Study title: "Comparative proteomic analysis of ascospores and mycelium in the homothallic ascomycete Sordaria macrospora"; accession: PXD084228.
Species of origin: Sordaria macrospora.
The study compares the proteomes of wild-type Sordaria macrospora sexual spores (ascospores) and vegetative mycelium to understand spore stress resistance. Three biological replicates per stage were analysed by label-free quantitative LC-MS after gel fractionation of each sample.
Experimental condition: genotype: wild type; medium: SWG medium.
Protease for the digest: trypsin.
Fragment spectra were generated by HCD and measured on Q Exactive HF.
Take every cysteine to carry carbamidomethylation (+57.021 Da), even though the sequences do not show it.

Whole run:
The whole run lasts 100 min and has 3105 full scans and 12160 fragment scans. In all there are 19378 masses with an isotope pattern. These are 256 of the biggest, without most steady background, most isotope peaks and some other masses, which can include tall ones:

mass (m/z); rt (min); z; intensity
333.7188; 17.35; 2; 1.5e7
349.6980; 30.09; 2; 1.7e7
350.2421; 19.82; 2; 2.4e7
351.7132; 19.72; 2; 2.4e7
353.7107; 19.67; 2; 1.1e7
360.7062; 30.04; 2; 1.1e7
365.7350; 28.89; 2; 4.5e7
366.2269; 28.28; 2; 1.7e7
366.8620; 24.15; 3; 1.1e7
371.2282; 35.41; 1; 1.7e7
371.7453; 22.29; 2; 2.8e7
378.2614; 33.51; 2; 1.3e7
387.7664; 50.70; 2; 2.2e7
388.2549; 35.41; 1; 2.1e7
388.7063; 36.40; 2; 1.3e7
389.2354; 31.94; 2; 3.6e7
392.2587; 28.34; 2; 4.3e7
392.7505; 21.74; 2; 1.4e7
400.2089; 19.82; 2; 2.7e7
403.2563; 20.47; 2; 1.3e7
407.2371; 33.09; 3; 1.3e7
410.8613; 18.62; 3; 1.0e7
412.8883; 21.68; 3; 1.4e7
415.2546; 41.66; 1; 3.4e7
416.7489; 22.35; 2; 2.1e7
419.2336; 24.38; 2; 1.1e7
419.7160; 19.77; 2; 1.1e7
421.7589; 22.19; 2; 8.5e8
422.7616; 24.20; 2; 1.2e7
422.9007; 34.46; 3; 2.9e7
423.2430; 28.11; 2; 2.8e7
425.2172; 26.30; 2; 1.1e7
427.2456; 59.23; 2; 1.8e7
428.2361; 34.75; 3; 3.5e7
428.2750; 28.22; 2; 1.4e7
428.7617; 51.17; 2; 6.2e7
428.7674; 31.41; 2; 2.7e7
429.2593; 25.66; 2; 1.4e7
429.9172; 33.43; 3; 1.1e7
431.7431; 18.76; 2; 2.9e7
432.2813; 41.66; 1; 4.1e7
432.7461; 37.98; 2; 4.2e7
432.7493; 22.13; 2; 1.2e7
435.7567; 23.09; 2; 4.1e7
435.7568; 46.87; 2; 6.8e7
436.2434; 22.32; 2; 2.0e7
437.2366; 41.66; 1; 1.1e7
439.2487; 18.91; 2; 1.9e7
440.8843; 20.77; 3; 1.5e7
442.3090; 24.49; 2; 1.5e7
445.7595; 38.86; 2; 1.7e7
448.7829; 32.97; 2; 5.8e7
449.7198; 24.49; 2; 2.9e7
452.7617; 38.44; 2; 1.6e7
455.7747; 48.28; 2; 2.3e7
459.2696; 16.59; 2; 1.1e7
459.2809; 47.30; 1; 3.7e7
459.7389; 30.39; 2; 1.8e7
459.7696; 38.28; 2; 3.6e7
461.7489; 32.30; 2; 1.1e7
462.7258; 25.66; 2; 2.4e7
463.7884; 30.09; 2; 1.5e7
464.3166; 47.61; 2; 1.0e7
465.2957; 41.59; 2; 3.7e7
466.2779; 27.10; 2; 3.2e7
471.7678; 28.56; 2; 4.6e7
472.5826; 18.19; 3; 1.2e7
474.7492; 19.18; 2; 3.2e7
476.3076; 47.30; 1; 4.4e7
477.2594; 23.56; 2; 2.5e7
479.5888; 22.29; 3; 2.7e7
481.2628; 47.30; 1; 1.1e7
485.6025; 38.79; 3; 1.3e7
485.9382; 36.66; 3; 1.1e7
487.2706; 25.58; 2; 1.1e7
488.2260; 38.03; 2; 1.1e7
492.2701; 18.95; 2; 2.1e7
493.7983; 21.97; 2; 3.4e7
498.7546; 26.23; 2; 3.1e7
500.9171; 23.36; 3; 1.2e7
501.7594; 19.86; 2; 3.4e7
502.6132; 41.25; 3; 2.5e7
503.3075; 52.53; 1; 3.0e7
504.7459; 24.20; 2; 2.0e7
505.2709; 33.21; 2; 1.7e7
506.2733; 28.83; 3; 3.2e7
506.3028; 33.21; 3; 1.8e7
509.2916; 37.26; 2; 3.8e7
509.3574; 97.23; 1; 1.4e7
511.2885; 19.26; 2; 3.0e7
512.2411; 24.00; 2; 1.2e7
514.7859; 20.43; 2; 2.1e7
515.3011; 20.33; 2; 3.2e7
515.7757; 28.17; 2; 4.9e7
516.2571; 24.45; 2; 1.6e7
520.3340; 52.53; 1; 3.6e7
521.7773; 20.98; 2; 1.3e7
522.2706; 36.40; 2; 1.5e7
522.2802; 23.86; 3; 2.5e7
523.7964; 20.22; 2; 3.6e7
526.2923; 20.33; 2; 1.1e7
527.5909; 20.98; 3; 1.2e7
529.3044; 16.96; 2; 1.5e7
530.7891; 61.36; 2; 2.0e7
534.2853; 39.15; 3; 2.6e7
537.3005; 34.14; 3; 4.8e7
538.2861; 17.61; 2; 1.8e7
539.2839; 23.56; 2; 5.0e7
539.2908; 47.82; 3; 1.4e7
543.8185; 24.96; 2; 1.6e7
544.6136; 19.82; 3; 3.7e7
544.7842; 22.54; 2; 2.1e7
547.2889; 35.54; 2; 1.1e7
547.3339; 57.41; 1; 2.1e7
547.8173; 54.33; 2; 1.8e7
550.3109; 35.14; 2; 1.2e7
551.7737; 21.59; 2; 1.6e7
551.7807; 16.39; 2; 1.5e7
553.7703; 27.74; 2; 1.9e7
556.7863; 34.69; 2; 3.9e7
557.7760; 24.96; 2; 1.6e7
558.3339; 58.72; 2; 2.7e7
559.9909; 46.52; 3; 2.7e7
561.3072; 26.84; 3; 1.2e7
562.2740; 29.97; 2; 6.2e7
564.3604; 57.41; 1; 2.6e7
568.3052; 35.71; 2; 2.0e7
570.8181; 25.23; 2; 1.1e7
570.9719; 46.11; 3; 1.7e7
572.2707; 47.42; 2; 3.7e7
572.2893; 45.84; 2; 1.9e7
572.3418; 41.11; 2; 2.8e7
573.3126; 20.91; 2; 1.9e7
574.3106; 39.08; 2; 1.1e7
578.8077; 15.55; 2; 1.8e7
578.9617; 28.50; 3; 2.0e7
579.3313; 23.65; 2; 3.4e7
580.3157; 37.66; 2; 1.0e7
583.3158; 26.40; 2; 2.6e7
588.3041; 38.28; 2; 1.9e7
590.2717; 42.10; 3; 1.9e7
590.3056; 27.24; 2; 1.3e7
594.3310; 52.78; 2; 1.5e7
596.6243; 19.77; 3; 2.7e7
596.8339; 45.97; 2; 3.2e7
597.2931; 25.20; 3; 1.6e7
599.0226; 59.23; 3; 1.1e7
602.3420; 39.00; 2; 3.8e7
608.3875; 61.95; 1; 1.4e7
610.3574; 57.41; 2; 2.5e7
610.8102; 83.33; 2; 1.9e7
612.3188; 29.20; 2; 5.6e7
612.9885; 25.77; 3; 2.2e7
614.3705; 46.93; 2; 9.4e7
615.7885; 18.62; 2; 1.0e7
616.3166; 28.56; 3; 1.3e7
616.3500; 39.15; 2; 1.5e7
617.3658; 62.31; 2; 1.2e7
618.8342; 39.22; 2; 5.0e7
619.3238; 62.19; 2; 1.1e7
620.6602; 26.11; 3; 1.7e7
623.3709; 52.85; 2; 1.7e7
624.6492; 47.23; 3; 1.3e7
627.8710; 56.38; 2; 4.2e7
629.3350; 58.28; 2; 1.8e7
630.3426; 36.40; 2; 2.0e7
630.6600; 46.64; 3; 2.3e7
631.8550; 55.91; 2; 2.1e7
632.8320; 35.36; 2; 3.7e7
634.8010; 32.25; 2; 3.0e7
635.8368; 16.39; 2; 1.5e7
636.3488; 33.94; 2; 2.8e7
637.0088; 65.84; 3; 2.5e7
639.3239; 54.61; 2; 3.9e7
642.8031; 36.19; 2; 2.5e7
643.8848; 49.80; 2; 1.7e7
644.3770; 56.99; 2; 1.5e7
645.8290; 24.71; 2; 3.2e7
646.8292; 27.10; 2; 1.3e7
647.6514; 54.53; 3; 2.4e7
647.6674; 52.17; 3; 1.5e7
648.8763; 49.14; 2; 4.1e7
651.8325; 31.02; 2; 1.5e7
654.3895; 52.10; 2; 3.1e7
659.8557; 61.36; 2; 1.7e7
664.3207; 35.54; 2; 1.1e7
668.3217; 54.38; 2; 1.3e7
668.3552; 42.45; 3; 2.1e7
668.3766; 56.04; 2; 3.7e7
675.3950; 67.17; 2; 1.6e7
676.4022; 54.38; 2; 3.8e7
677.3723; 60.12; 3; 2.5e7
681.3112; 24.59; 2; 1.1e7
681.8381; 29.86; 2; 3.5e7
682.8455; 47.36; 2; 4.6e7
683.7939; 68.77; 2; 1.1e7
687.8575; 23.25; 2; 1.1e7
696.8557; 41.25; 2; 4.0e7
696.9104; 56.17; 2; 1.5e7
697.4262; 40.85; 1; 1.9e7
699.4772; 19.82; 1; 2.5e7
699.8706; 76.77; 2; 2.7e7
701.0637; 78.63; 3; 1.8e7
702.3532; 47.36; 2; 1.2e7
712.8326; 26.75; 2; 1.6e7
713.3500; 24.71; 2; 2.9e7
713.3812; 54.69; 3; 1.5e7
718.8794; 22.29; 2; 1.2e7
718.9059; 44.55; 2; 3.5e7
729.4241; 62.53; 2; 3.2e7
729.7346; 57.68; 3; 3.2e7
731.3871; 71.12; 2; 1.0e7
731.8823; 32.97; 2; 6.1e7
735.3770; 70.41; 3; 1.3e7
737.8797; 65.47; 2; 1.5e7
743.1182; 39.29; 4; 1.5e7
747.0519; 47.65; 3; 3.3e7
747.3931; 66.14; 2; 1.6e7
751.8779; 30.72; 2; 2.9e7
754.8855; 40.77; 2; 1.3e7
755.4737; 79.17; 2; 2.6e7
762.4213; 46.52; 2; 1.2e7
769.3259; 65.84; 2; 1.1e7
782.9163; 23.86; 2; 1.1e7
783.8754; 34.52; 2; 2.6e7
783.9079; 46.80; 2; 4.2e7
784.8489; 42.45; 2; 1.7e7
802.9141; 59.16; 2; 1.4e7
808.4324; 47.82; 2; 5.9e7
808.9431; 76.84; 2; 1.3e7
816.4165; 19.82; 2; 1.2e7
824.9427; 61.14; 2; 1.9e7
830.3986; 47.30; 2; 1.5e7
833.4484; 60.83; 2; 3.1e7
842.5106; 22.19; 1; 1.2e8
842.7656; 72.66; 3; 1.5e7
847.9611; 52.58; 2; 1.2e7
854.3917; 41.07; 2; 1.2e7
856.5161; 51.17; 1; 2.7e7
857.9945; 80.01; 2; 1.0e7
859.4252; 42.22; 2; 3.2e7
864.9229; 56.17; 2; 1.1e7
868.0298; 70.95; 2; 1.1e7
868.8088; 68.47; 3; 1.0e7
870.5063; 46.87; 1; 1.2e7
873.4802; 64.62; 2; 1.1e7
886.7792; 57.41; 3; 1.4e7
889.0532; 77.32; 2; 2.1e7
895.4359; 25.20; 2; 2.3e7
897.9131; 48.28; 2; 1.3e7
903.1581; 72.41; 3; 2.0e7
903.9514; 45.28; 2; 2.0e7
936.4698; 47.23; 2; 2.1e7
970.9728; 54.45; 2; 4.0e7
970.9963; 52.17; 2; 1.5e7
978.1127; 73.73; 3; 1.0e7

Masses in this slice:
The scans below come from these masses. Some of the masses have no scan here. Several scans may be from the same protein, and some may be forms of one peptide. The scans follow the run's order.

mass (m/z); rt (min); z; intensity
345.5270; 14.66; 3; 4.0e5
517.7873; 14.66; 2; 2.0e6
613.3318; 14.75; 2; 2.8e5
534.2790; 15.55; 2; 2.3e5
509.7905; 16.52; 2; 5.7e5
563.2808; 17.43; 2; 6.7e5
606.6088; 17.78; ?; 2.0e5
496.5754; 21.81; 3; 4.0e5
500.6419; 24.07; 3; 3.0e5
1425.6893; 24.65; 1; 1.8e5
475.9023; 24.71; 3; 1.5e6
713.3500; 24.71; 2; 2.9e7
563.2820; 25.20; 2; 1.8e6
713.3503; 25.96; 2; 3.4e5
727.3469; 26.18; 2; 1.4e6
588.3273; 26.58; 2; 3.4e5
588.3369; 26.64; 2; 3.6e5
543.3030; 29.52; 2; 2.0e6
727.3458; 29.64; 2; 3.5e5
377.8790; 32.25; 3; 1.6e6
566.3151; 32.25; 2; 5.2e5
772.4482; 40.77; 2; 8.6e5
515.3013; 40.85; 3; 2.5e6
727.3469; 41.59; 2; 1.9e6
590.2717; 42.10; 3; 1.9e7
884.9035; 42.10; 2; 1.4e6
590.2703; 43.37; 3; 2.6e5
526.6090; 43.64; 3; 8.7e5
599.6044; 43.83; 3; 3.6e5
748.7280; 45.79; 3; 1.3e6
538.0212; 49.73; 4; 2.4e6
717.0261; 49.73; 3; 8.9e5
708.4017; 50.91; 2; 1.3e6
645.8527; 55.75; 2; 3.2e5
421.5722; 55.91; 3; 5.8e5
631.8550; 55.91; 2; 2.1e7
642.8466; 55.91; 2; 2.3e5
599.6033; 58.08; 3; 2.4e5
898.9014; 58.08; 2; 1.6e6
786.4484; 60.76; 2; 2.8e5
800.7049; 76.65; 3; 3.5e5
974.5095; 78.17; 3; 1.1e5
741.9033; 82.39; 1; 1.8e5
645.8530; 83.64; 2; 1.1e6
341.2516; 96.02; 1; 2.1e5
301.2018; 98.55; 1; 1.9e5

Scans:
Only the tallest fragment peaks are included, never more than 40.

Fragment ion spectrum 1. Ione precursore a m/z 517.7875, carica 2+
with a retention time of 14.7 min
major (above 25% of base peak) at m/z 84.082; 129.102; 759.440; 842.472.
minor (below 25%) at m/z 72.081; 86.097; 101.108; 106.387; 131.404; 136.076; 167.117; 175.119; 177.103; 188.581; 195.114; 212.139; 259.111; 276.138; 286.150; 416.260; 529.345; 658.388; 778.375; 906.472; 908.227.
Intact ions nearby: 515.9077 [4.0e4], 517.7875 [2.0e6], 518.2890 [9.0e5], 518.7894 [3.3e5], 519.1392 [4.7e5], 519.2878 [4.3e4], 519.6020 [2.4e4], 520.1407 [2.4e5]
Matches:
- KM(+15.99)TEIIQR (almost certain)
Fragment assignments: 175.119: y1 | 416.260: y3 | 529.345: y4 | 658.388: y5 | 759.440: y6 | 906.472: y7 | 276.138: b2 | 286.150: y2-17 | 842.472: y7-64 | 212.139: b2-64 | 259.111: b2-17 | 101.108: a1 | 84.082: immonium K-17 | 86.097: immonium L/I

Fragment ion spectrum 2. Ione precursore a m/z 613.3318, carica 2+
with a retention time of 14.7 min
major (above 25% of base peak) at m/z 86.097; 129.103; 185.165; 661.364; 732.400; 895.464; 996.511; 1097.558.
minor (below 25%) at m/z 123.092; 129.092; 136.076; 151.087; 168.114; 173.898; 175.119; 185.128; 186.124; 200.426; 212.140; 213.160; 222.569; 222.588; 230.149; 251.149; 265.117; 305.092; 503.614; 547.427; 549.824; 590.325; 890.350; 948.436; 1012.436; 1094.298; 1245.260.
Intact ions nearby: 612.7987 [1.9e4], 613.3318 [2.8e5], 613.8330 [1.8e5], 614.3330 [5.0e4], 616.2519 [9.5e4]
Matches:
- KTTYAASSQIR (almost certain)
Fragment assignments: 175.119: y1 | 590.325: y5 | 661.364: y6 | 732.400: y7 | 895.464: y8 | 996.511: y9 | 1097.558: y10 | 230.149: b2 | 212.140: b2-18 | 265.117: int. TY | 86.097: immonium L/I | 136.076: immonium Y

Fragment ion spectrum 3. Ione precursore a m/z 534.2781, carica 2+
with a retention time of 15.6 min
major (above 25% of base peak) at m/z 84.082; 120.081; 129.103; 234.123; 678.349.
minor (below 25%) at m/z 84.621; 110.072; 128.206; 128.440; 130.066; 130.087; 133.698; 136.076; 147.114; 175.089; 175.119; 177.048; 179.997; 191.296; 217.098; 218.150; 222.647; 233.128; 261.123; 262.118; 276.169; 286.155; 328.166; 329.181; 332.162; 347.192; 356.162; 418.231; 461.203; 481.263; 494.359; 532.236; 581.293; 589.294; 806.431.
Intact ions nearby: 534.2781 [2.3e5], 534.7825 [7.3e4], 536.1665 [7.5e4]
Matches:
- NFKPYAEAK (highly likely)
Fragment assignments: 147.114: y1 | 218.150: y2 | 347.192: y3 | 418.231: y4 | 581.293: y5 | 678.349: y6 | 806.431: y7 | 262.118: b2 | 129.103: y1-18 | 130.087: y1-17 | 329.181: y3-18 | 234.123: a2 | 233.128: int. PY-28 | 261.123: int. PY | 276.169: int. FK | 332.162: int. PYA | 461.203: int. PYAE | 84.082: immonium K-17 | 120.081: immonium F | 136.076: immonium Y

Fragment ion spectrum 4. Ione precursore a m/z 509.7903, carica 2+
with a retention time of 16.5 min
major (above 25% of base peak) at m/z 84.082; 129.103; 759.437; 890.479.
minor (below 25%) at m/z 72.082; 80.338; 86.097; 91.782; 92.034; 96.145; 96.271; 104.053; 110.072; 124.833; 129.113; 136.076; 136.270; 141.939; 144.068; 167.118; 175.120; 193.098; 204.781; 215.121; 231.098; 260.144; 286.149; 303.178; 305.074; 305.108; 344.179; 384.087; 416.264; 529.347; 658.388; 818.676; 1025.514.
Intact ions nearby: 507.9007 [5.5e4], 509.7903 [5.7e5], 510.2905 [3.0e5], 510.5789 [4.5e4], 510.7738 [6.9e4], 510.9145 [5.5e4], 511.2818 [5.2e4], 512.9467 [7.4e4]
Against scan 1, this peptide measures about 15.99 Da lighter. The peaks in common include that scan's y1, y3, y4, y5 and y6. Moved by the same mass: scan 1's b2 to 260.144, y7 to 890.479.
Matches:
- KMTEIIQR (almost certain)
Fragment assignments: 175.120: y1 | 303.178: y2 | 416.264: y3 | 529.347: y4 | 658.388: y5 | 759.437: y6 | 890.479: y7 | 260.144: b2 | 286.149: y2-17 | 84.082: immonium K-17 | 86.097: immonium L/I | 104.053: immonium M | 129.113: immonium R

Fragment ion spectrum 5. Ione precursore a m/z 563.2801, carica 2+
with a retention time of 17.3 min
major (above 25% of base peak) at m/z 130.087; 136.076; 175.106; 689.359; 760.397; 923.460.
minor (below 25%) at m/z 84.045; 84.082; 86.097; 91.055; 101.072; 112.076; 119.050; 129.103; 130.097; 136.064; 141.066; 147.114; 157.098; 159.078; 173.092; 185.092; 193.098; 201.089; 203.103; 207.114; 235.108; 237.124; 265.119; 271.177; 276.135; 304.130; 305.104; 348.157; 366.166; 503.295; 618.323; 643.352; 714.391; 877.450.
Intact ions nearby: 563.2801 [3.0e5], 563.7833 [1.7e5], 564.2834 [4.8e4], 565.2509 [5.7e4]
Matches:
- TTYAAS(+27.99)SQIR (highly likely)
Fragment assignments: 503.295: y4 | 618.323: y5 | 689.359: y6 | 760.397: y7 | 923.460: y8 | 203.103: b2 | 366.166: b3 | 271.177: y2-17 | 185.092: b2-18 | 348.157: b3-18 | 175.106: a2 | 207.114: int. YA-28 | 235.108: int. YA | 237.124: int. TY-28 | 265.119: int. TY | 84.045: immonium Q-17 | 86.097: immonium L/I | 101.072: immonium Q | 136.076: immonium Y

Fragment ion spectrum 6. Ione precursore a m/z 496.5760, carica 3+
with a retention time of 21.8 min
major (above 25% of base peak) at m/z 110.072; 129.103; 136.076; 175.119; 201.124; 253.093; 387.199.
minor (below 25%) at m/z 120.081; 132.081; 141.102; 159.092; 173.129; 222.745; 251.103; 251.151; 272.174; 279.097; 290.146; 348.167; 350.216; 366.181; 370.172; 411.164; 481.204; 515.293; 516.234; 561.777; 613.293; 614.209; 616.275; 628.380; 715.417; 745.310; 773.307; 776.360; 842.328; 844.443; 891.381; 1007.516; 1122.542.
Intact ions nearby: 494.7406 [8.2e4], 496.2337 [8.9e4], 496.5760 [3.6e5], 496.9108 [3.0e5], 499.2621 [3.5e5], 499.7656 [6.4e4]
Matches:
- DLHDYESLKPDR (almost certain)
Fragment assignments: 175.119: y1 | 290.146: y2 | 387.199: y3 | 515.293: y4 | 628.380: y5 | 715.417: y6 | 844.443: y7 | 1007.516: y8 | 1122.542: y9 | 561.777: y9^2 | 366.181: b3 | 481.204: b4 | 773.307: b6 | 370.172: y3-17 | 348.167: b3-18 | 842.328: b7-18 | 201.124: a2 | 745.310: a6 | 251.103: int. DY-28 | 251.151: int. LH | 253.093: int. HD | 279.097: int. DY | 110.072: immonium H | 136.076: immonium Y

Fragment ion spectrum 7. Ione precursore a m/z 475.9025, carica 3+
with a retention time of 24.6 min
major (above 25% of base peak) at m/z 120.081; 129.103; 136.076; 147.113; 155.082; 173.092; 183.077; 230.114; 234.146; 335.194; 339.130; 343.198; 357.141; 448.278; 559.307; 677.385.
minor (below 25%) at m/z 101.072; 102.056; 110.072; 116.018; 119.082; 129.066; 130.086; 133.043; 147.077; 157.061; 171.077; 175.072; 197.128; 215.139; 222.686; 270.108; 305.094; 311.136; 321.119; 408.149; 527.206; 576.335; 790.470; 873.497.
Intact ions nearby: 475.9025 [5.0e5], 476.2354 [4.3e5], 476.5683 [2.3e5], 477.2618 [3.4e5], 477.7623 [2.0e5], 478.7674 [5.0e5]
Matches:
- EASSCTLTQLTSK (almost certain)
Fragment assignments: 147.113: y1 | 234.146: y2 | 335.194: y3 | 448.278: y4 | 576.335: y5 | 677.385: y6 | 790.470: y7 | 129.103: y1-18 | 130.086: y1-17 | 559.307: y5-17 | 183.077: b2-18 | 270.108: b3-18 | 357.141: b4-18 | 102.056: a1 | 173.092: a2 | 147.077: int. SS-28 | 157.061: int. SS-18 | 175.072: int. SS | 197.128: int. TL-18 | 215.139: int. TL | 230.114: int. TQ | 343.198: int. LTQ | 101.072: immonium Q | 133.043: immonium C(cam)

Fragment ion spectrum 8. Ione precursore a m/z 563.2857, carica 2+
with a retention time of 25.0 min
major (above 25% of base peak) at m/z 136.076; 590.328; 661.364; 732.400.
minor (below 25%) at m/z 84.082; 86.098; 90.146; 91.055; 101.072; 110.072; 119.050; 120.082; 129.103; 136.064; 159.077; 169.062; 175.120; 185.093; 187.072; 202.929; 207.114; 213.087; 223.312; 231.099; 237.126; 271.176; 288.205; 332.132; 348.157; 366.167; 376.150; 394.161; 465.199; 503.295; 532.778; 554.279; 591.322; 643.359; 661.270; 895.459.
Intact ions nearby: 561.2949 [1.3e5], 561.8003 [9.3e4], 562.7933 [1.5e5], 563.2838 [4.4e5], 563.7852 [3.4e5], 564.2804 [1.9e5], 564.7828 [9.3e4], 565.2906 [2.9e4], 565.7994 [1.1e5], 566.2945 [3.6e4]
Against scan 2, the neutral mass is about 100.09 Da lighter. Shared peaks include scan 2's y1, y5, y6, y7 and y8.
Matches:
- (+27.99)-TTYAASSQIR (highly likely)
Fragment assignments: 175.120: y1 | 288.205: y2 | 503.295: y4 | 590.328: y5 | 661.364: y6 | 732.400: y7 | 895.459: y8 | 231.099: b2 | 394.161: b3 | 465.199: b4 | 271.176: y2-17 | 643.359: y6-18 | 213.087: b2-18 | 376.150: b3-18 | 366.167: a3 | 554.279: prec-18^2 | 159.077: int. AS | 86.098: immonium L/I | 101.072: immonium Q | 136.076: immonium Y

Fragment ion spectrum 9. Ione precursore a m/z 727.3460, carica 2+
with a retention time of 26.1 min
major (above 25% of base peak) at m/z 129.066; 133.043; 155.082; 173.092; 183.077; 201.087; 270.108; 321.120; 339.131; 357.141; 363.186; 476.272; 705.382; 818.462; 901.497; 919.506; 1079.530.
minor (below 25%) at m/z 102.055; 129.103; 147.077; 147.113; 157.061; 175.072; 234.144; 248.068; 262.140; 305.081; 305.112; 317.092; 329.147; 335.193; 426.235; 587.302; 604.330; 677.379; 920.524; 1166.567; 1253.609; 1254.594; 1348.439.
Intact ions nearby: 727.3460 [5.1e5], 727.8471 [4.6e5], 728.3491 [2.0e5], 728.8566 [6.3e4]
Compared with scan 7, this peptide measures about 27.99 Da heavier. Shared peaks include scan 7's y1. Shifted by that mass: that scan's y2 to 262.140, y3 to 363.186, y4 to 476.272, y5 to 604.330, y6 to 705.382.
Matches:
- EASSCTLTQLTS(+27.99)K (more likely than not)
- EASSCTLTQLT(+27.99)SK (less likely)
Same sequence; the site is what is uncertain.
Fragment assignments for the first candidate: 147.113: y1 | 262.140: y2 | 363.186: y3 | 476.272: y4 | 604.330: y5 | 705.382: y6 | 818.462: y7 | 919.506: y8 | 1079.530: y9 | 1166.567: y10 | 1253.609: y11 | 201.087: b2 | 129.103: y1-18 | 587.302: y5-17 | 901.497: y8-18 | 183.077: b2-18 | 270.108: b3-18 | 357.141: b4-18 | 102.055: a1 | 173.092: a2 | 147.077: int. SS-28 | 157.061: int. SS-18 | 175.072: int. SS | 248.068: int. SC | 133.043: immonium C(cam)

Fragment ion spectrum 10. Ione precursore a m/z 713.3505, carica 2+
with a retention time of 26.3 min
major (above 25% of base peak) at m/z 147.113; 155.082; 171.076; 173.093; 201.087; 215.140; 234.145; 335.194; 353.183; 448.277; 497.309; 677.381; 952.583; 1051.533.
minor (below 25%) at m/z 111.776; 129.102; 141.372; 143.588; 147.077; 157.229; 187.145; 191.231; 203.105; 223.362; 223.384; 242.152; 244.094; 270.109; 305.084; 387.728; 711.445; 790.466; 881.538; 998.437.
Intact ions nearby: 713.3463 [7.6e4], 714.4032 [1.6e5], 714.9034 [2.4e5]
The same neutral mass as scan 7, at another charge, but 2 min later. The peaks in common include scan 7's y1, y2, y3, y4, y6 and y7.
Matches:
- EASSCTLTQLTSK (almost certain)
Fragment assignments: 147.113: y1 | 234.145: y2 | 335.194: y3 | 448.277: y4 | 677.381: y6 | 790.466: y7 | 1051.533: y9 | 201.087: b2 | 129.102: y1-18 | 270.109: b3-18 | 173.093: a2 | 187.145: int. TL-28 | 215.140: int. TL | 242.152: int. QL

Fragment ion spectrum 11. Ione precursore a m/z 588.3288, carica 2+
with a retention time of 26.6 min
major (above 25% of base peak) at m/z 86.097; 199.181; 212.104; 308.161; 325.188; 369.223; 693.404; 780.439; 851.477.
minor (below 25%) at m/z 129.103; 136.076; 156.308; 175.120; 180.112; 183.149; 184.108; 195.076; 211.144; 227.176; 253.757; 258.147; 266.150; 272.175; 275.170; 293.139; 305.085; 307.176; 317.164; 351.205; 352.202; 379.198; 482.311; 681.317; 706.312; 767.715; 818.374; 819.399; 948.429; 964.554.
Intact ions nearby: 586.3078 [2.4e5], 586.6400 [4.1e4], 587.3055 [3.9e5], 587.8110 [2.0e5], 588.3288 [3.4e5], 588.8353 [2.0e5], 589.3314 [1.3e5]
Matches:
- NPLASPNLPPR (almost certain)
Fragment assignments: 175.120: y1 | 272.175: y2 | 369.223: y3 | 482.311: y4 | 693.404: y6 | 780.439: y7 | 851.477: y8 | 964.554: y9 | 212.104: b2 | 325.188: b3 | 352.202: y3-17 | 195.076: b2-17 | 307.176: b3-18 | 308.161: b3-17 | 379.198: b4-17 | 184.108: a2 | 183.149: int. PL-28 | 211.144: int. PL | 86.097: immonium L/I

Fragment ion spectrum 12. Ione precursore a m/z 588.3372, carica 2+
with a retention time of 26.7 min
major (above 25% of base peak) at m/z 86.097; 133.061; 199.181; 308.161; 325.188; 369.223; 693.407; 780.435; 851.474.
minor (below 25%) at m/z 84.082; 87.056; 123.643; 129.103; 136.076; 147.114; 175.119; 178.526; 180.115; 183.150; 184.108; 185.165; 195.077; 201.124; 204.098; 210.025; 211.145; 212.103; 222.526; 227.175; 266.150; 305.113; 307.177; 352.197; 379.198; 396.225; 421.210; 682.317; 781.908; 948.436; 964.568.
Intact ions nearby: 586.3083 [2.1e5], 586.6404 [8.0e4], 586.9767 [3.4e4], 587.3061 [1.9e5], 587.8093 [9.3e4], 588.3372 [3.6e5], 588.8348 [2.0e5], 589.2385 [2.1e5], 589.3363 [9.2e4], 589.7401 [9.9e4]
Same precursor as scan 11 and at about the same time. Recurring here: that scan's b2, b3, y1, y3, y6, y7, y8 and y9.
Matches:
- NPLASPNLPPR (highly likely)
Fragment assignments: 175.119: y1 | 369.223: y3 | 693.407: y6 | 780.435: y7 | 851.474: y8 | 964.568: y9 | 212.103: b2 | 325.188: b3 | 396.225: b4 | 352.197: y3-17 | 195.077: b2-17 | 307.177: b3-18 | 308.161: b3-17 | 379.198: b4-17 | 87.056: a1 | 184.108: a2 | 183.150: int. PL-28 | 211.145: int. PL | 86.097: immonium L/I

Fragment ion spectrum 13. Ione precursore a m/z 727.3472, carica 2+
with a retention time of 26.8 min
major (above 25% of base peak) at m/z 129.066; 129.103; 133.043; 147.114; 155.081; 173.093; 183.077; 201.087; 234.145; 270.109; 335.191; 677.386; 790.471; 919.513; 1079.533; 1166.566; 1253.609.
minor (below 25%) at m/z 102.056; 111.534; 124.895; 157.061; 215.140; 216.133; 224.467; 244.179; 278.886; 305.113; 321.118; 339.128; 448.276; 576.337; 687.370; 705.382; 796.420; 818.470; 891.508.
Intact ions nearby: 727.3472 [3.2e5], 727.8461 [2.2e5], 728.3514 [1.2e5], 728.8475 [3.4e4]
Relative to scan 10, the neutral mass is about 27.99 Da heavier. The peaks in common include scan 10's b2, y1, y2, y3, y4, y6 and y7. Moved by the same mass: scan 10's y9 to 1079.533.
Matches:
- EASSCT(+27.99)LTQLTSK (about even)
- EASSCTLT(+27.99)QLTSK (less likely)
Same sequence; the site is what is uncertain.
Fragment assignments for the first candidate: 147.114: y1 | 234.145: y2 | 335.191: y3 | 448.276: y4 | 576.337: y5 | 677.386: y6 | 790.471: y7 | 919.513: y8 | 1079.533: y9 | 1166.566: y10 | 1253.609: y11 | 201.087: b2 | 129.103: y1-18 | 216.133: y2-18 | 183.077: b2-18 | 270.109: b3-18 | 102.056: a1 | 173.093: a2 | 215.140: int. LT | 133.043: immonium C(cam)

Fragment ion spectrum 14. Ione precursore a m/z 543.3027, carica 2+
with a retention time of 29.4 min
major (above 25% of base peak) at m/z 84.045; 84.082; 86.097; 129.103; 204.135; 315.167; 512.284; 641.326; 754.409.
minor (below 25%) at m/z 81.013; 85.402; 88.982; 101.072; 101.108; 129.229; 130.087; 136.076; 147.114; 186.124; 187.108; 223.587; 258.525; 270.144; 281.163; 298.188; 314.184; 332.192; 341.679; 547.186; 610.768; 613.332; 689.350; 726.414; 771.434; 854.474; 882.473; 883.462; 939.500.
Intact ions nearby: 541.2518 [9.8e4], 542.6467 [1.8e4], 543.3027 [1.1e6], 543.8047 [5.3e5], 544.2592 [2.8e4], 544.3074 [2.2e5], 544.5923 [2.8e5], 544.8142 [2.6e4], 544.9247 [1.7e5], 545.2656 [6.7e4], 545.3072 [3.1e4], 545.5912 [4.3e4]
Matches:
- (+27.99)-LRVDEIQGK (highly likely)
Fragment assignments: 147.114: y1 | 204.135: y2 | 332.192: y3 | 689.350: y6 | 298.188: b2 | 512.284: b4 | 641.326: b5 | 754.409: b6 | 882.473: b7 | 939.500: b8 | 129.103: y1-18 | 130.087: y1-17 | 186.124: y2-18 | 187.108: y2-17 | 314.184: y3-18 | 315.167: y3-17 | 281.163: b2-17 | 613.332: a5 | 726.414: a6 | 854.474: a7 | 84.045: immonium E-18 | 84.082: immonium K-17 | 86.097: immonium L/I | 101.072: immonium Q | 101.108: immonium K

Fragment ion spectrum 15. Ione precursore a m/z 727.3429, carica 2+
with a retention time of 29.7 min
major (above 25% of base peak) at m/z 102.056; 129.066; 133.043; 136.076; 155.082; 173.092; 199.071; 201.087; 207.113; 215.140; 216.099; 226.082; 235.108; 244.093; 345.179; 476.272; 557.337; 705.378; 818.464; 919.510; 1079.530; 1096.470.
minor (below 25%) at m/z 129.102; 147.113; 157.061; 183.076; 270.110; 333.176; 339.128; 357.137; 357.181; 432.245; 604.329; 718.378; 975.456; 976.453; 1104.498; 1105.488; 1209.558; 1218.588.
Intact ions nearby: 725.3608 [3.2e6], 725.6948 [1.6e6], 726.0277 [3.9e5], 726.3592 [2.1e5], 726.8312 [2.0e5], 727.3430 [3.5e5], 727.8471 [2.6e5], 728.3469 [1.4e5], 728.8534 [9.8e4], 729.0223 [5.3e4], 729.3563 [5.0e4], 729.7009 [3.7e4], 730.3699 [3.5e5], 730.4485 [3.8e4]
Against scan 10, this peptide measures about 27.98 Da heavier. The peaks in common include scan 10's b2 and y1. Moved by the same mass: scan 10's y4 to 476.272, y6 to 705.378, y7 to 818.464.
Matches:
- EASSCTLTQLTS(+27.99)K (more likely than not)
- EASSCTLTQLT(+27.99)SK (less likely)
Same sequence; the site is what is uncertain.
Fragment assignments for the first candidate: 147.113: y1 | 476.272: y4 | 604.329: y5 | 705.378: y6 | 818.464: y7 | 919.510: y8 | 201.087: b2 | 129.102: y1-18 | 345.179: y3-18 | 183.076: b2-18 | 270.110: b3-18 | 357.137: b4-18 | 102.056: a1 | 173.092: a2 | 133.043: immonium C(cam)

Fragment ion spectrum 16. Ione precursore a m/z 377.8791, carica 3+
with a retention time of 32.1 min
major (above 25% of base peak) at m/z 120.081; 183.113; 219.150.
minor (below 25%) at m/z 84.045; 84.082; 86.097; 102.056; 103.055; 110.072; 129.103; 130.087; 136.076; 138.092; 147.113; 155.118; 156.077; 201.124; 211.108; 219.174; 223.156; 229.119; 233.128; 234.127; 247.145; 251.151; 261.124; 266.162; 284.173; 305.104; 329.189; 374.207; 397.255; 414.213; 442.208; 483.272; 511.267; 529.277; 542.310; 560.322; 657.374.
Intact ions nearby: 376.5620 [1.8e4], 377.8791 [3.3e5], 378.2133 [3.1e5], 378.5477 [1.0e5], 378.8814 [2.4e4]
Matches:
- EVFVPYLHK (almost certain)
Fragment assignments: 147.113: y1 | 284.173: y2 | 397.255: y3 | 560.322: y4 | 657.374: y5 | 329.189: y5^2 | 229.119: b2 | 129.103: y1-18 | 130.087: y1-17 | 266.162: y2-18 | 542.310: y4-18 | 211.108: b2-18 | 102.056: a1 | 201.124: a2 | 219.150: int. VF-28 | 223.156: int. LH-28 | 233.128: int. PY-28 | 247.145: int. VF | 251.151: int. LH | 261.124: int. PY | 374.207: int. PYL | 414.213: int. YLH | 511.267: int. PYLH | 84.045: immonium E-18 | 84.082: immonium K-17 | 86.097: immonium L/I | 110.072: immonium H | 120.081: immonium F | 136.076: immonium Y

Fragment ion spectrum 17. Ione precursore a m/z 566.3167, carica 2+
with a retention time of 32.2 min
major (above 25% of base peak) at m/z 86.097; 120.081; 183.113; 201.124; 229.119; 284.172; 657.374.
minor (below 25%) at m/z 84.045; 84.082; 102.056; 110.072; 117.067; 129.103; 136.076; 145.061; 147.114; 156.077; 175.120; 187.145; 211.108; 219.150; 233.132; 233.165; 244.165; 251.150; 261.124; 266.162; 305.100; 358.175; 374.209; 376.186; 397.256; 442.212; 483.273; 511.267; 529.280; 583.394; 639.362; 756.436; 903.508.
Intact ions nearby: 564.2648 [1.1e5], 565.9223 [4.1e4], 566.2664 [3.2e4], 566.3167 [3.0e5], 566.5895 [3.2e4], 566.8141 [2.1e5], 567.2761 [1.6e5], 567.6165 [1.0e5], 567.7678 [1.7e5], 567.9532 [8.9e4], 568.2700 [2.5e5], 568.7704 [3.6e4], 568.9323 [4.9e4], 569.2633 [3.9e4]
Same neutral mass as scan 16, at another charge and at about the same time. Shared peaks include scan 16's b2, y1, y2, y3 and y5.
Matches:
- EVFVPYLHK (almost certain)
Fragment assignments: 147.114: y1 | 284.172: y2 | 397.256: y3 | 657.374: y5 | 756.436: y6 | 903.508: y7 | 229.119: b2 | 376.186: b3 | 129.103: y1-18 | 266.162: y2-18 | 211.108: b2-18 | 358.175: b3-18 | 102.056: a1 | 201.124: a2 | 251.150: int. LH | 261.124: int. PY | 374.209: int. PYL | 511.267: int. PYLH | 84.045: immonium E-18 | 84.082: immonium K-17 | 86.097: immonium L/I | 110.072: immonium H | 120.081: immonium F | 136.076: immonium Y

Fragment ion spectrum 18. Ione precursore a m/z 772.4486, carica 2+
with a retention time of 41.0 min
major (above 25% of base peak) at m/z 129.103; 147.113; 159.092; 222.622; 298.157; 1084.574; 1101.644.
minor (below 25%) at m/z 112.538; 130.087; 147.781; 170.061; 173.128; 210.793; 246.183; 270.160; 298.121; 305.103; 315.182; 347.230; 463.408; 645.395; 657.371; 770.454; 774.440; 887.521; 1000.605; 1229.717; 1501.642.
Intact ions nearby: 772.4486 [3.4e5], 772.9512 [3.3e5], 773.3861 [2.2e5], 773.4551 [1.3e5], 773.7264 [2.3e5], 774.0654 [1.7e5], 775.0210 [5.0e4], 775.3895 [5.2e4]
Matches:
- KWQTLIEANITVK (almost certain)
Fragment assignments: 147.113: y1 | 246.183: y2 | 347.230: y3 | 645.395: y6 | 774.440: y7 | 887.521: y8 | 1000.605: y9 | 1101.644: y10 | 1229.717: y11 | 315.182: b2 | 657.371: b5 | 770.454: b6 | 1084.574: b9 | 129.103: y1-18 | 130.087: y1-17 | 298.157: b2-17 | 159.092: immonium W

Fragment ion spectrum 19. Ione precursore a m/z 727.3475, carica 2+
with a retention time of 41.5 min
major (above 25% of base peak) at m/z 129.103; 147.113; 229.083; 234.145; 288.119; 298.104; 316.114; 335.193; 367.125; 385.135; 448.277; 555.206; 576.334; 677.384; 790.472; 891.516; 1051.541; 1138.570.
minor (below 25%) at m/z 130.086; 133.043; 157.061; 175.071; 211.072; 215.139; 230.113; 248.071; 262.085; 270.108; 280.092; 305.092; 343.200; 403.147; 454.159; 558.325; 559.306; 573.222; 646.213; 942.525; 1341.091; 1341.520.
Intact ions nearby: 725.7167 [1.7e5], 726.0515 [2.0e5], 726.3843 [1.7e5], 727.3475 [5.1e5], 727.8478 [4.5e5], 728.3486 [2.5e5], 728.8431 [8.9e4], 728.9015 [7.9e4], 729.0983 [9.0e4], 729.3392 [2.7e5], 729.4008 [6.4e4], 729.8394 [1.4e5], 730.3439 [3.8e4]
Compared with scan 10, this peptide measures about 27.99 Da heavier. Recurring here: that scan's y1, y2, y3, y4, y6, y7 and y9. Moved by the same mass: that scan's b2 to 229.083.
Matches:
- (+27.99)-EASSCTLTQLTSK (highly likely)
Fragment assignments: 147.113: y1 | 234.145: y2 | 335.193: y3 | 448.277: y4 | 576.334: y5 | 677.384: y6 | 790.472: y7 | 891.516: y8 | 1051.541: y9 | 1138.570: y10 | 229.083: b2 | 316.114: b3 | 403.147: b4 | 129.103: y1-18 | 130.086: y1-17 | 558.325: y5-18 | 559.306: y5-17 | 211.072: b2-18 | 298.104: b3-18 | 385.135: b4-18 | 646.213: b6-18 | 288.119: a3 | 157.061: int. SS-18 | 175.071: int. SS | 215.139: int. TL | 230.113: int. TQ | 248.071: int. SC | 262.085: int. CT | 343.200: int. LTQ | 133.043: immonium C(cam)

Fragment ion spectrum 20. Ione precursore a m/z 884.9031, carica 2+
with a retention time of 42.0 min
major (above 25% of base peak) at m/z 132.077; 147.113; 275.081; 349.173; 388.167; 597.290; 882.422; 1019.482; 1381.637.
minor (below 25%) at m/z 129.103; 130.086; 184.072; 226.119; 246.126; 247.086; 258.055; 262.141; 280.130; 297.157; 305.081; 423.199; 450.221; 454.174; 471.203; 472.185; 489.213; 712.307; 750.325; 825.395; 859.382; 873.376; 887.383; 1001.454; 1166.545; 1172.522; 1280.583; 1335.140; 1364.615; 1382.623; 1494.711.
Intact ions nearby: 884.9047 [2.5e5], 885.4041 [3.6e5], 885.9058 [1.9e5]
Matches:
- NCLTNFHGLDFTSDK (almost certain)
Fragment assignments: 147.113: y1 | 262.141: y2 | 349.173: y3 | 450.221: y4 | 597.290: y5 | 712.307: y6 | 825.395: y7 | 882.422: y8 | 1019.482: y9 | 1166.545: y10 | 1280.583: y11 | 1381.637: y12 | 1494.711: y13 | 275.081: b2 | 388.167: b3 | 489.213: b4 | 750.325: b6 | 887.383: b7 | 1172.522: b10 | 129.103: y1-18 | 130.086: y1-17 | 1364.615: y12-17 | 258.055: b2-17 | 471.203: b4-18 | 472.185: b4-17 | 247.086: a2 | 423.199: int. HGLD

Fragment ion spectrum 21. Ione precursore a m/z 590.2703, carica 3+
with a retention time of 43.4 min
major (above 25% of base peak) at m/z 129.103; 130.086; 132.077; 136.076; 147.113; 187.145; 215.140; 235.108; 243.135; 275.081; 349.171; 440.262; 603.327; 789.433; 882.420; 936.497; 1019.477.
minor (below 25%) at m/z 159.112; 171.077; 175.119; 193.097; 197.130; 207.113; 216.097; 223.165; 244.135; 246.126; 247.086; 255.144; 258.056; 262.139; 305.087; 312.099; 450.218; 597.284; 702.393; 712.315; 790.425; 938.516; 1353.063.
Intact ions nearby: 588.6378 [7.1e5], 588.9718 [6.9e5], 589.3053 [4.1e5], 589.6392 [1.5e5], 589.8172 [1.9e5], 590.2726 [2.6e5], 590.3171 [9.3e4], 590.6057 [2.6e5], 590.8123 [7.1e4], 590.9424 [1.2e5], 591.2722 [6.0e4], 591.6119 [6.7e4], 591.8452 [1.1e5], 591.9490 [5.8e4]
Same neutral mass as scan 20, in a different charge state. Recurring here: that scan's y1, y2, y3, y4, y5, y6, y8 and y9.
Matches:
- NCLTNFHGLDFTSDK (almost certain)
Fragment assignments: 147.113: y1 | 262.139: y2 | 349.171: y3 | 450.218: y4 | 597.284: y5 | 712.315: y6 | 882.420: y8 | 1019.477: y9 | 275.081: b2 | 129.103: y1-18 | 130.086: y1-17 | 258.056: b2-17 | 247.086: a2

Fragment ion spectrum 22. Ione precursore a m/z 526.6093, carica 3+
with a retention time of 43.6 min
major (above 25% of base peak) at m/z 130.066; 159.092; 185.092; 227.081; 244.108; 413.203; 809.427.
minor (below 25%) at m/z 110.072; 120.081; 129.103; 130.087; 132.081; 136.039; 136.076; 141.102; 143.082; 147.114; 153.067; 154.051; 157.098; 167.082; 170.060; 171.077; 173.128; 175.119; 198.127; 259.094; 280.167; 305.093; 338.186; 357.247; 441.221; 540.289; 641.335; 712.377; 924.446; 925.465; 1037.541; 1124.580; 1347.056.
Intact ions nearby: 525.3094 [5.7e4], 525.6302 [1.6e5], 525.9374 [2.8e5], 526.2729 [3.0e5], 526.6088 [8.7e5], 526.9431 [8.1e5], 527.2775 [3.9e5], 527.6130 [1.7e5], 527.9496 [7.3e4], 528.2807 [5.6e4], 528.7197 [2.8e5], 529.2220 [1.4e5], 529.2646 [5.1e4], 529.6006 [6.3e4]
Matches:
- WGIPSIDPATVHER (almost certain)
Fragment assignments: 175.119: y1 | 441.221: y3 | 540.289: y4 | 641.335: y5 | 712.377: y6 | 809.427: y7 | 924.446: y8 | 1037.541: y9 | 1124.580: y10 | 244.108: b2 | 157.098: int. PS-28 | 167.082: int. PS-18 | 185.092: int. PS | 413.203: int. PSID | 110.072: immonium H | 159.092: immonium W

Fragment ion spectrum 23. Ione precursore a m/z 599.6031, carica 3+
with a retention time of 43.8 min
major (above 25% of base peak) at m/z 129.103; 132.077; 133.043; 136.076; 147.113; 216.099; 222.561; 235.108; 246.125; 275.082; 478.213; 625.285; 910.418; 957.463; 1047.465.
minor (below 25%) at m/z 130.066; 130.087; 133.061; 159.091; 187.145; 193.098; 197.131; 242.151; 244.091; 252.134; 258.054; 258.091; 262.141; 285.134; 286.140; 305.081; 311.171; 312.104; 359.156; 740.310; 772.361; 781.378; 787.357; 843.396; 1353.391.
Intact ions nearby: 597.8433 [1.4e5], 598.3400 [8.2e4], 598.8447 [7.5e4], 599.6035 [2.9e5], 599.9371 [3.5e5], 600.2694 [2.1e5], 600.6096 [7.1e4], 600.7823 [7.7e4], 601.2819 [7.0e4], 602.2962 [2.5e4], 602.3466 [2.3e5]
Relative to scan 20, the neutral mass is about 28.00 Da heavier. Recurring here: that scan's b2, y1 and y2. Shifted by that mass: scan 20's y4 to 478.213, y5 to 625.285, y6 to 740.310, y8 to 910.418.
Matches:
- NCLTNFHGLDFTS(+27.99)DK (more likely than not)
- NCLTNFHGLDFT(+27.99)SDK (less likely)
Same sequence; the site is what is uncertain.
Fragment assignments for the first candidate: 147.113: y1 | 262.141: y2 | 478.213: y4 | 625.285: y5 | 740.310: y6 | 910.418: y8 | 275.082: b2 | 129.103: y1-18 | 130.087: y1-17 | 359.156: y3-18 | 258.054: b2-17 | 286.140: int. GLD | 133.043: immonium C(cam)

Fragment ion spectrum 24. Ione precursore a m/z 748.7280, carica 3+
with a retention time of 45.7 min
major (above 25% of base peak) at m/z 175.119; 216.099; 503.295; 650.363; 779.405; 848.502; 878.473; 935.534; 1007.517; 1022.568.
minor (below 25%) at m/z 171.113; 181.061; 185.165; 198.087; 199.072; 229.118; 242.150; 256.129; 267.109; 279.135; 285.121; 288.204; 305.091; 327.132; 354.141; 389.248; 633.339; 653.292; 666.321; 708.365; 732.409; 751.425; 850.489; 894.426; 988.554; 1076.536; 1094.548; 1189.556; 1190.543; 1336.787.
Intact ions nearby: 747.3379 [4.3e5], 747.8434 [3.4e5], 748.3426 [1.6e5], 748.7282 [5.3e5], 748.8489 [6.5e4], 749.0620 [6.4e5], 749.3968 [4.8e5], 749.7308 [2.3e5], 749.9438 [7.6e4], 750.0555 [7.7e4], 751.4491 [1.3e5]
Matches:
- LGALSHEAVESQSSVVFNTLR (almost certain)
Fragment assignments: 175.119: y1 | 288.204: y2 | 389.248: y3 | 503.295: y4 | 650.363: y5 | 848.502: y7 | 935.534: y8 | 1022.568: y9 | 171.113: b2 | 242.150: b3 | 708.365: b7 | 779.405: b8 | 878.473: b9 | 1007.517: b10 | 1094.548: b11 | 633.339: y5-17 | 732.409: y6-17 | 1076.536: b11-18 | 198.087: int. SQ-18 | 216.099: int. SQ | 229.118: int. VE | 267.109: int. HE | 354.141: int. SHE

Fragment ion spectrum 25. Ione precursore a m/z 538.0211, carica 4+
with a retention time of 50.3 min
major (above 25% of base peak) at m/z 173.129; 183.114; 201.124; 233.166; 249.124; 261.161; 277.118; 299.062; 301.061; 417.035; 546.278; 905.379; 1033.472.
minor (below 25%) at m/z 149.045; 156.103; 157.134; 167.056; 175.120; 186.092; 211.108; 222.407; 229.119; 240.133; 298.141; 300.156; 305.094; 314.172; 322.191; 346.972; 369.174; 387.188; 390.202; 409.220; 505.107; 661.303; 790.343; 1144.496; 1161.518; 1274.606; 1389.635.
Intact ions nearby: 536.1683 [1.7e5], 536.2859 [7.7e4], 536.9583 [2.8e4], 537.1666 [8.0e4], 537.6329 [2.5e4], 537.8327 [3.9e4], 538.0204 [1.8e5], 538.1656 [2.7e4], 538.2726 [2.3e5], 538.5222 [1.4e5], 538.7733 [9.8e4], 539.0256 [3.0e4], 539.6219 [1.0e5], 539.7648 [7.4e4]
Matches:
- IFEVSLADLQKDEDHSFR (almost certain)
Fragment assignments: 175.120: y1 | 322.191: y2 | 409.220: y3 | 546.278: y4 | 661.303: y5 | 790.343: y6 | 905.379: y7 | 1033.472: y8 | 1161.518: y9 | 1274.606: y10 | 1389.635: y11 | 261.161: b2 | 390.202: b3 | 1144.496: y9-17 | 233.166: a2 | 300.156: int. LAD | 387.188: int. SLAD

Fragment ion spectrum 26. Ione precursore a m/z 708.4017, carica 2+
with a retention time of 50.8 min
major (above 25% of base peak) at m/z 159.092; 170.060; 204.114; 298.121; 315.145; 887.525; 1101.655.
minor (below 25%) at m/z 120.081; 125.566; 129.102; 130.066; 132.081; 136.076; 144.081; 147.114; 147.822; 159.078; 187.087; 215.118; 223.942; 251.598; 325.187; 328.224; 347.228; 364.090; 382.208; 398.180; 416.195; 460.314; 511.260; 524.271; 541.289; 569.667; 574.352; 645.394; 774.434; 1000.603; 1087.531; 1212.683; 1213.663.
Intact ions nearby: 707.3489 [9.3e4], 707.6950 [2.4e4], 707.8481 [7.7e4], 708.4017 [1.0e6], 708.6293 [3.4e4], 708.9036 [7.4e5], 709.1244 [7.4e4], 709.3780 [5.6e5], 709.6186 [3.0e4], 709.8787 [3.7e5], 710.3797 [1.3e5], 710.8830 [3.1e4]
Against scan 18, this peptide measures about 128.09 Da lighter. Shared peaks include that scan's y1, y3, y6, y7, y8, y9 and y10.
Matches:
- WQTLIEANITVK (almost certain)
Fragment assignments: 147.114: y1 | 347.228: y3 | 460.314: y4 | 574.352: y5 | 645.394: y6 | 774.434: y7 | 887.525: y8 | 1000.603: y9 | 1101.655: y10 | 315.145: b2 | 416.195: b3 | 129.102: y1-18 | 1212.683: y11-17 | 298.121: b2-17 | 398.180: b3-18 | 511.260: b4-18 | 328.224: int. TLI | 159.092: immonium W

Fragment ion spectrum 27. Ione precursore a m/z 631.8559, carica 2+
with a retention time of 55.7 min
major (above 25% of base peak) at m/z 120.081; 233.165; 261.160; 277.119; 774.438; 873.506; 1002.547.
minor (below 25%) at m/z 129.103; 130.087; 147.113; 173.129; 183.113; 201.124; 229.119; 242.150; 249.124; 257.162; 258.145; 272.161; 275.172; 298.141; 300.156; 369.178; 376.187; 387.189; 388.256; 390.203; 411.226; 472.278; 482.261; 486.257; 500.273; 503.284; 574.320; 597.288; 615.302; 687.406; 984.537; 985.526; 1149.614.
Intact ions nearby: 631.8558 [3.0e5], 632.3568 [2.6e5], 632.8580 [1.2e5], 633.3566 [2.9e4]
Against scan 25, the neutral mass is about 886.36 Da lighter. Shared peaks include that scan's b2 and b3. Shifted by that mass: that scan's y8 to 147.113 (y1 here), y10 to 388.256 (y3 here), y11 to 503.284 (y4 here).
Matches:
- IFEVSLADLQK (almost certain)
Fragment assignments: 147.113: y1 | 275.172: y2 | 388.256: y3 | 503.284: y4 | 574.320: y5 | 687.406: y6 | 774.438: y7 | 873.506: y8 | 1002.547: y9 | 1149.614: y10 | 261.160: b2 | 390.203: b3 | 129.103: y1-18 | 130.087: y1-17 | 257.162: y2-18 | 258.145: y2-17 | 486.257: y4-17 | 984.537: y9-18 | 985.526: y9-17 | 233.165: a2 | 173.129: int. SL-28 | 183.113: int. SL-18 | 201.124: int. SL | 229.119: int. EV | 242.150: int. LQ | 249.124: int. FE-28 | 272.161: int. SLA | 277.119: int. FE | 300.156: int. LAD | 376.187: int. FEV | 387.189: int. SLAD | 120.081: immonium F

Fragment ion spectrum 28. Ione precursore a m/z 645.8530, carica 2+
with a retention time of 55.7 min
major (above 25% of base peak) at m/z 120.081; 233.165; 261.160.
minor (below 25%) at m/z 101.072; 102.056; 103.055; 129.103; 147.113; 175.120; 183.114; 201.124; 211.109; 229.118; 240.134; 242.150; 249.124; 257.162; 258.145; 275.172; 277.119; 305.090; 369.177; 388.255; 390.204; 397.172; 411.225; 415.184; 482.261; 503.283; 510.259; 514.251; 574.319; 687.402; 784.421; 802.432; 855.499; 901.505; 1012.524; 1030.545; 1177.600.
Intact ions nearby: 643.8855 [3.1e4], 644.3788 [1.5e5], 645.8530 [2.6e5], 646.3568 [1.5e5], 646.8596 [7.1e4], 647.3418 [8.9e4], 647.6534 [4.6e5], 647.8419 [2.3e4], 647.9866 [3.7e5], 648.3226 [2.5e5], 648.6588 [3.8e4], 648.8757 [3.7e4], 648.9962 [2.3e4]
Compared with scan 27, this peptide measures about 27.99 Da heavier. The peaks in common include scan 27's b2, b3, y1, y2, y3, y4, y5 and y6. Shifted by that mass: that scan's y7 to 802.432, y8 to 901.505, y9 to 1030.545, y10 to 1177.600.
Matches:
- IFEVS(+27.99)LADLQK (highly likely)
Fragment assignments: 147.113: y1 | 275.172: y2 | 388.255: y3 | 503.283: y4 | 574.319: y5 | 687.402: y6 | 802.432: y7 | 901.505: y8 | 1030.545: y9 | 1177.600: y10 | 261.160: b2 | 390.204: b3 | 129.103: y1-18 | 257.162: y2-18 | 258.145: y2-17 | 784.421: y7-18 | 1012.524: y9-18 | 233.165: a2 | 201.124: int. EV-28 | 211.109: int. EV-18 | 229.118: int. EV | 242.150: int. LQ | 249.124: int. FE-28 | 277.119: int. FE | 415.184: int. S(+27.99)LAD | 101.072: immonium Q | 102.056: immonium E | 120.081: immonium F

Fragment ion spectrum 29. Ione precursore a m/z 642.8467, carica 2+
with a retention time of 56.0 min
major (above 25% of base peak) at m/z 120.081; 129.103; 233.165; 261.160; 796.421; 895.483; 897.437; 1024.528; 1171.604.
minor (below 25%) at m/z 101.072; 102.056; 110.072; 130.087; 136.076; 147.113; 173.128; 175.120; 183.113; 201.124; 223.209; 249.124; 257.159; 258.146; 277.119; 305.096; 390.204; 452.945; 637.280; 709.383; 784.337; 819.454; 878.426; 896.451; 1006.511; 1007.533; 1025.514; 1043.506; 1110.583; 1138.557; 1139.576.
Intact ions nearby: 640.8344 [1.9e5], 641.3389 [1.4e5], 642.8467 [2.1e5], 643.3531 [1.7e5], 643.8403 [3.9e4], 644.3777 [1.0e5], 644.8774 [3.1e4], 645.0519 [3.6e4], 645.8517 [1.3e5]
Relative to scan 27, this peptide measures about 21.98 Da heavier. The peaks in common include that scan's b2, b3 and y1. Shifted by that mass: scan 27's y6 to 709.383, y7 to 796.421, y8 to 895.483, y9 to 1024.528, y10 to 1171.604.
Matches:
- IFEVSLADLQK plus a sodium ion in place of a proton (+21.982 Da), site not determined (highly likely)
Fragment assignments: 147.113: y1 | 709.383: y6 | 796.421: y7 | 895.483: y8 | 1024.528: y9 | 1171.604: y10 | 261.160: b2 | 390.204: b3 | 897.437: b8 | 129.103: y1-18 | 130.087: y1-17 | 257.159: y2-18 | 258.146: y2-17 | 1006.511: y9-18 | 233.165: a2 | 173.128: int. SL-28 | 183.113: int. SL-18 | 201.124: int. SL | 249.124: int. FE-28 | 277.119: int. FE | 101.072: immonium Q | 102.056: immonium E | 120.081: immonium F

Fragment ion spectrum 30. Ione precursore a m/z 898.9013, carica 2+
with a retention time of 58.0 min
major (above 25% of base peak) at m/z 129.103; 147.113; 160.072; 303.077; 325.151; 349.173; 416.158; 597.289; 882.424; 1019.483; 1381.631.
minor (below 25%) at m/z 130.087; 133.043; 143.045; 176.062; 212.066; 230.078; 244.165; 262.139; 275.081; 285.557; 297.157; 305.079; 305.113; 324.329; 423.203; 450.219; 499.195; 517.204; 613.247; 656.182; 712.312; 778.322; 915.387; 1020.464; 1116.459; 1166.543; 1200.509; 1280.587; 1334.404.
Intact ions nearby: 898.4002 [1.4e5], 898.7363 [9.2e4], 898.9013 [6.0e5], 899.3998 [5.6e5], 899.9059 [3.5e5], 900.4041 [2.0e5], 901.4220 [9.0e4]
Compared with scan 20, this peptide measures about 28.00 Da heavier. Shared peaks include scan 20's y4, y5, y6, y8, y9, y10, y11 and y12. Moved by the same mass: scan 20's b2 to 303.077, b3 to 416.158, b4 to 517.204, b6 to 778.322, b7 to 915.387.
Matches:
- (+27.99)-NCLTNFHGLDFTSDK (highly likely)
Fragment assignments: 147.113: y1 | 262.139: y2 | 349.173: y3 | 450.219: y4 | 597.289: y5 | 712.312: y6 | 882.424: y8 | 1019.483: y9 | 1166.543: y10 | 1280.587: y11 | 1381.631: y12 | 143.045: b1 | 303.077: b2 | 416.158: b3 | 517.204: b4 | 778.322: b6 | 915.387: b7 | 1200.509: b10 | 129.103: y1-18 | 130.087: y1-17 | 499.195: b4-18 | 613.247: b5-18 | 275.081: a2 | 133.043: immonium C(cam)

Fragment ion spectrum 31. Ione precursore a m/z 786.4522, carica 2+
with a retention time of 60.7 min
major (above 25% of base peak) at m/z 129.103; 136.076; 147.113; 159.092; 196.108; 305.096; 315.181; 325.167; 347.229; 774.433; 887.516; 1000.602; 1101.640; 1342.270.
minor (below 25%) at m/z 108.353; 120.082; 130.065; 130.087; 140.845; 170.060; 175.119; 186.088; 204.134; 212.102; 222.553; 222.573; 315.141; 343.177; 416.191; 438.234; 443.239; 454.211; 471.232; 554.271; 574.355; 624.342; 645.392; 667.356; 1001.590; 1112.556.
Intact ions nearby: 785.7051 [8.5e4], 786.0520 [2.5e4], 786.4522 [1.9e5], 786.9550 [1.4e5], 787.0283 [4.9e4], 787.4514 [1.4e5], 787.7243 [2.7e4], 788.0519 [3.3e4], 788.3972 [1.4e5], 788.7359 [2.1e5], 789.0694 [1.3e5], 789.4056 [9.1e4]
Against scan 18, this peptide measures about 28.01 Da heavier. Recurring here: that scan's y1, y3, y6, y7, y8, y9 and y10.
Matches:
- (+27.99)-KWQTLIEANITVK (more likely than not)
- K(+27.99)WQTLIEANITVK (less likely)
Same sequence; the site is what is uncertain.
Fragment assignments for the first candidate: 147.113: y1 | 347.229: y3 | 574.355: y5 | 645.392: y6 | 774.433: y7 | 887.516: y8 | 1000.602: y9 | 1101.640: y10 | 343.177: b2 | 471.232: b3 | 1112.556: b9 | 130.087: y1-17 | 325.167: b2-18 | 454.211: b3-17 | 554.271: b4-18 | 667.356: b5-18 | 129.103: a1 | 315.181: a2 | 443.239: a3 | 186.088: int. AN | 416.191: int. WQT | 159.092: immonium W

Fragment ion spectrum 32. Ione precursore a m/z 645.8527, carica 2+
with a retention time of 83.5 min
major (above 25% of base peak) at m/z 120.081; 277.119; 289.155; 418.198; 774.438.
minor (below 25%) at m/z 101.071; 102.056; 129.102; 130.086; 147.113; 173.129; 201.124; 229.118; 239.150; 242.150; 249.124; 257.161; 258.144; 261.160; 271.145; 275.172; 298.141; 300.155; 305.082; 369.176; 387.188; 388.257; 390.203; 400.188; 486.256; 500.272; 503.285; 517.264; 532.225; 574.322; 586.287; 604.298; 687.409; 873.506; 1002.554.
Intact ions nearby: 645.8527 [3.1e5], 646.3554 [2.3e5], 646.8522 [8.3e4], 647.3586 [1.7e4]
Same precursor as scan 28, but 28 min later. A modification may sit on another residue here, which would move the fragments between the two sites. Recurring here: scan 28's y1, y2, y3, y4, y5 and y6.
Matches:
- (+27.99)-IFEVSLADLQK (highly likely)
Fragment assignments: 147.113: y1 | 275.172: y2 | 388.257: y3 | 503.285: y4 | 574.322: y5 | 687.409: y6 | 774.438: y7 | 873.506: y8 | 1002.554: y9 | 289.155: b2 | 418.198: b3 | 517.264: b4 | 604.298: b5 | 129.102: y1-18 | 130.086: y1-17 | 257.161: y2-18 | 258.144: y2-17 | 486.256: y4-17 | 271.145: b2-18 | 400.188: b3-18 | 586.287: b5-18 | 261.160: a2 | 390.203: a3 | 173.129: int. SL-28 | 201.124: int. SL | 229.118: int. EV | 242.150: int. LQ | 249.124: int. FE-28 | 277.119: int. FE | 300.155: int. LAD | 387.188: int. SLAD | 101.071: immonium Q | 102.056: immonium E | 120.081: immonium F

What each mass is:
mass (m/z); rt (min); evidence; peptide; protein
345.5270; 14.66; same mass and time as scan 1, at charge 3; KM(+15.99)TEIIQR; RPS1
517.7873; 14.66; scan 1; KM(+15.99)TEIIQR; RPS1
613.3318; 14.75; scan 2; KTTYAASSQIR; RPS1
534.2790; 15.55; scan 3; NFKPYAEAK; 5-formyltetrahydrofolate cyclo-ligase (A0A8S8ZP10)
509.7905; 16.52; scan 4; KMTEIIQR; RPS1
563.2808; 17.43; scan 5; TTYAAS(+27.99)SQIR; RPS1
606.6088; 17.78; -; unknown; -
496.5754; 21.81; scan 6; DLHDYESLKPDR; 5-formyltetrahydrofolate cyclo-ligase (A0A8S8ZP10)
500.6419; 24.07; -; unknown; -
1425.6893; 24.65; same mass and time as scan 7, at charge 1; EASSCTLTQLTSK; RPS1
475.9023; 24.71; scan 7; EASSCTLTQLTSK; RPS1
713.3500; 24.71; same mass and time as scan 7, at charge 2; EASSCTLTQLTSK; RPS1
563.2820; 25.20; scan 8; (+27.99)-TTYAASSQIR; RPS1
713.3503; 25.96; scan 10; EASSCTLTQLTSK; RPS1
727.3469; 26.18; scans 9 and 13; EASSCTLTQLTS(+27.99)K (site uncertain); RPS1
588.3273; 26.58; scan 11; NPLASPNLPPR; 5-formyltetrahydrofolate cyclo-ligase (A0A8S8ZP10)
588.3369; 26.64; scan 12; NPLASPNLPPR; 5-formyltetrahydrofolate cyclo-ligase (A0A8S8ZP10)
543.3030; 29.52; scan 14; (+27.99)-LRVDEIQGK; RPS1
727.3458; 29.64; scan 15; EASSCTLTQLTS(+27.99)K (site uncertain); RPS1
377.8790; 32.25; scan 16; EVFVPYLHK; 5-formyltetrahydrofolate cyclo-ligase (A0A8S8ZP10)
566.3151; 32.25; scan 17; EVFVPYLHK; 5-formyltetrahydrofolate cyclo-ligase (A0A8S8ZP10)
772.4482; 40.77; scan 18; KWQTLIEANITVK; RPS1
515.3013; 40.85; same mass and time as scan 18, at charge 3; KWQTLIEANITVK; RPS1
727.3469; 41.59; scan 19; (+27.99)-EASSCTLTQLTSK; RPS1
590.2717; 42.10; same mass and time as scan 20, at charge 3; NCLTNFHGLDFTSDK; RPS1
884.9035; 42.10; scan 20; NCLTNFHGLDFTSDK; RPS1
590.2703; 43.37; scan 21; NCLTNFHGLDFTSDK; RPS1
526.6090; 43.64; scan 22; WGIPSIDPATVHER; 5-formyltetrahydrofolate cyclo-ligase (A0A8S8ZP10)
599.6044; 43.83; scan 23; NCLTNFHGLDFTS(+27.99)DK (site uncertain); RPS1
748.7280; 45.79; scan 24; LGALSHEAVESQSSVVFNTLR; 5-formyltetrahydrofolate cyclo-ligase (A0A8S8ZP10)
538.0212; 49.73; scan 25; IFEVSLADLQKDEDHSFR; RPS1
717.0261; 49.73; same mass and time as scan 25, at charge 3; IFEVSLADLQKDEDHSFR; RPS1
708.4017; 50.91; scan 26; WQTLIEANITVK; RPS1
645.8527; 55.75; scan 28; IFEVS(+27.99)LADLQK; RPS1
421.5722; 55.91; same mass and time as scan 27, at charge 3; IFEVSLADLQK; RPS1
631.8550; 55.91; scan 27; IFEVSLADLQK; RPS1
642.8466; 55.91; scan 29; IFEVSLADLQK with a sodium ion in place of a proton (+21.982 Da); the site is not settled; RPS1
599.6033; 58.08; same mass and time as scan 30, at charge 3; (+27.99)-NCLTNFHGLDFTSDK; RPS1
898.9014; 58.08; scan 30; (+27.99)-NCLTNFHGLDFTSDK; RPS1
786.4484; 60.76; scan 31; (+27.99)-KWQTLIEANITVK (site uncertain); RPS1
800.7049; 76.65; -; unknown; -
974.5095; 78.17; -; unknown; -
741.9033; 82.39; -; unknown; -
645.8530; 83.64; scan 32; (+27.99)-IFEVSLADLQK; RPS1
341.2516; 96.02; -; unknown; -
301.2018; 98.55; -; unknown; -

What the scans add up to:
- Scans 1, 2, 4, 5, 7, 8, 9, 10, 13, 14, 15, 18, 19, 20, 21, 23, 25, 26, 27, 28, 29, 30, 31 and 32: 10 peptides of Small ribosomal subunit protein eS1 (RPS1, A0A8S8ZXF1). These scans cover residues 65-82, 86-109, 116-128, 152-162 and 167-187 of its 256 residues.
- Scans 3, 6, 11, 12, 16, 17, 22 and 24: 6 peptides of 5-formyltetrahydrofolate cyclo-ligase (SMACR_00995, A0A8S8ZP10). These scans cover residues 29-58, 86-105 and 114-139 of its 253 residues.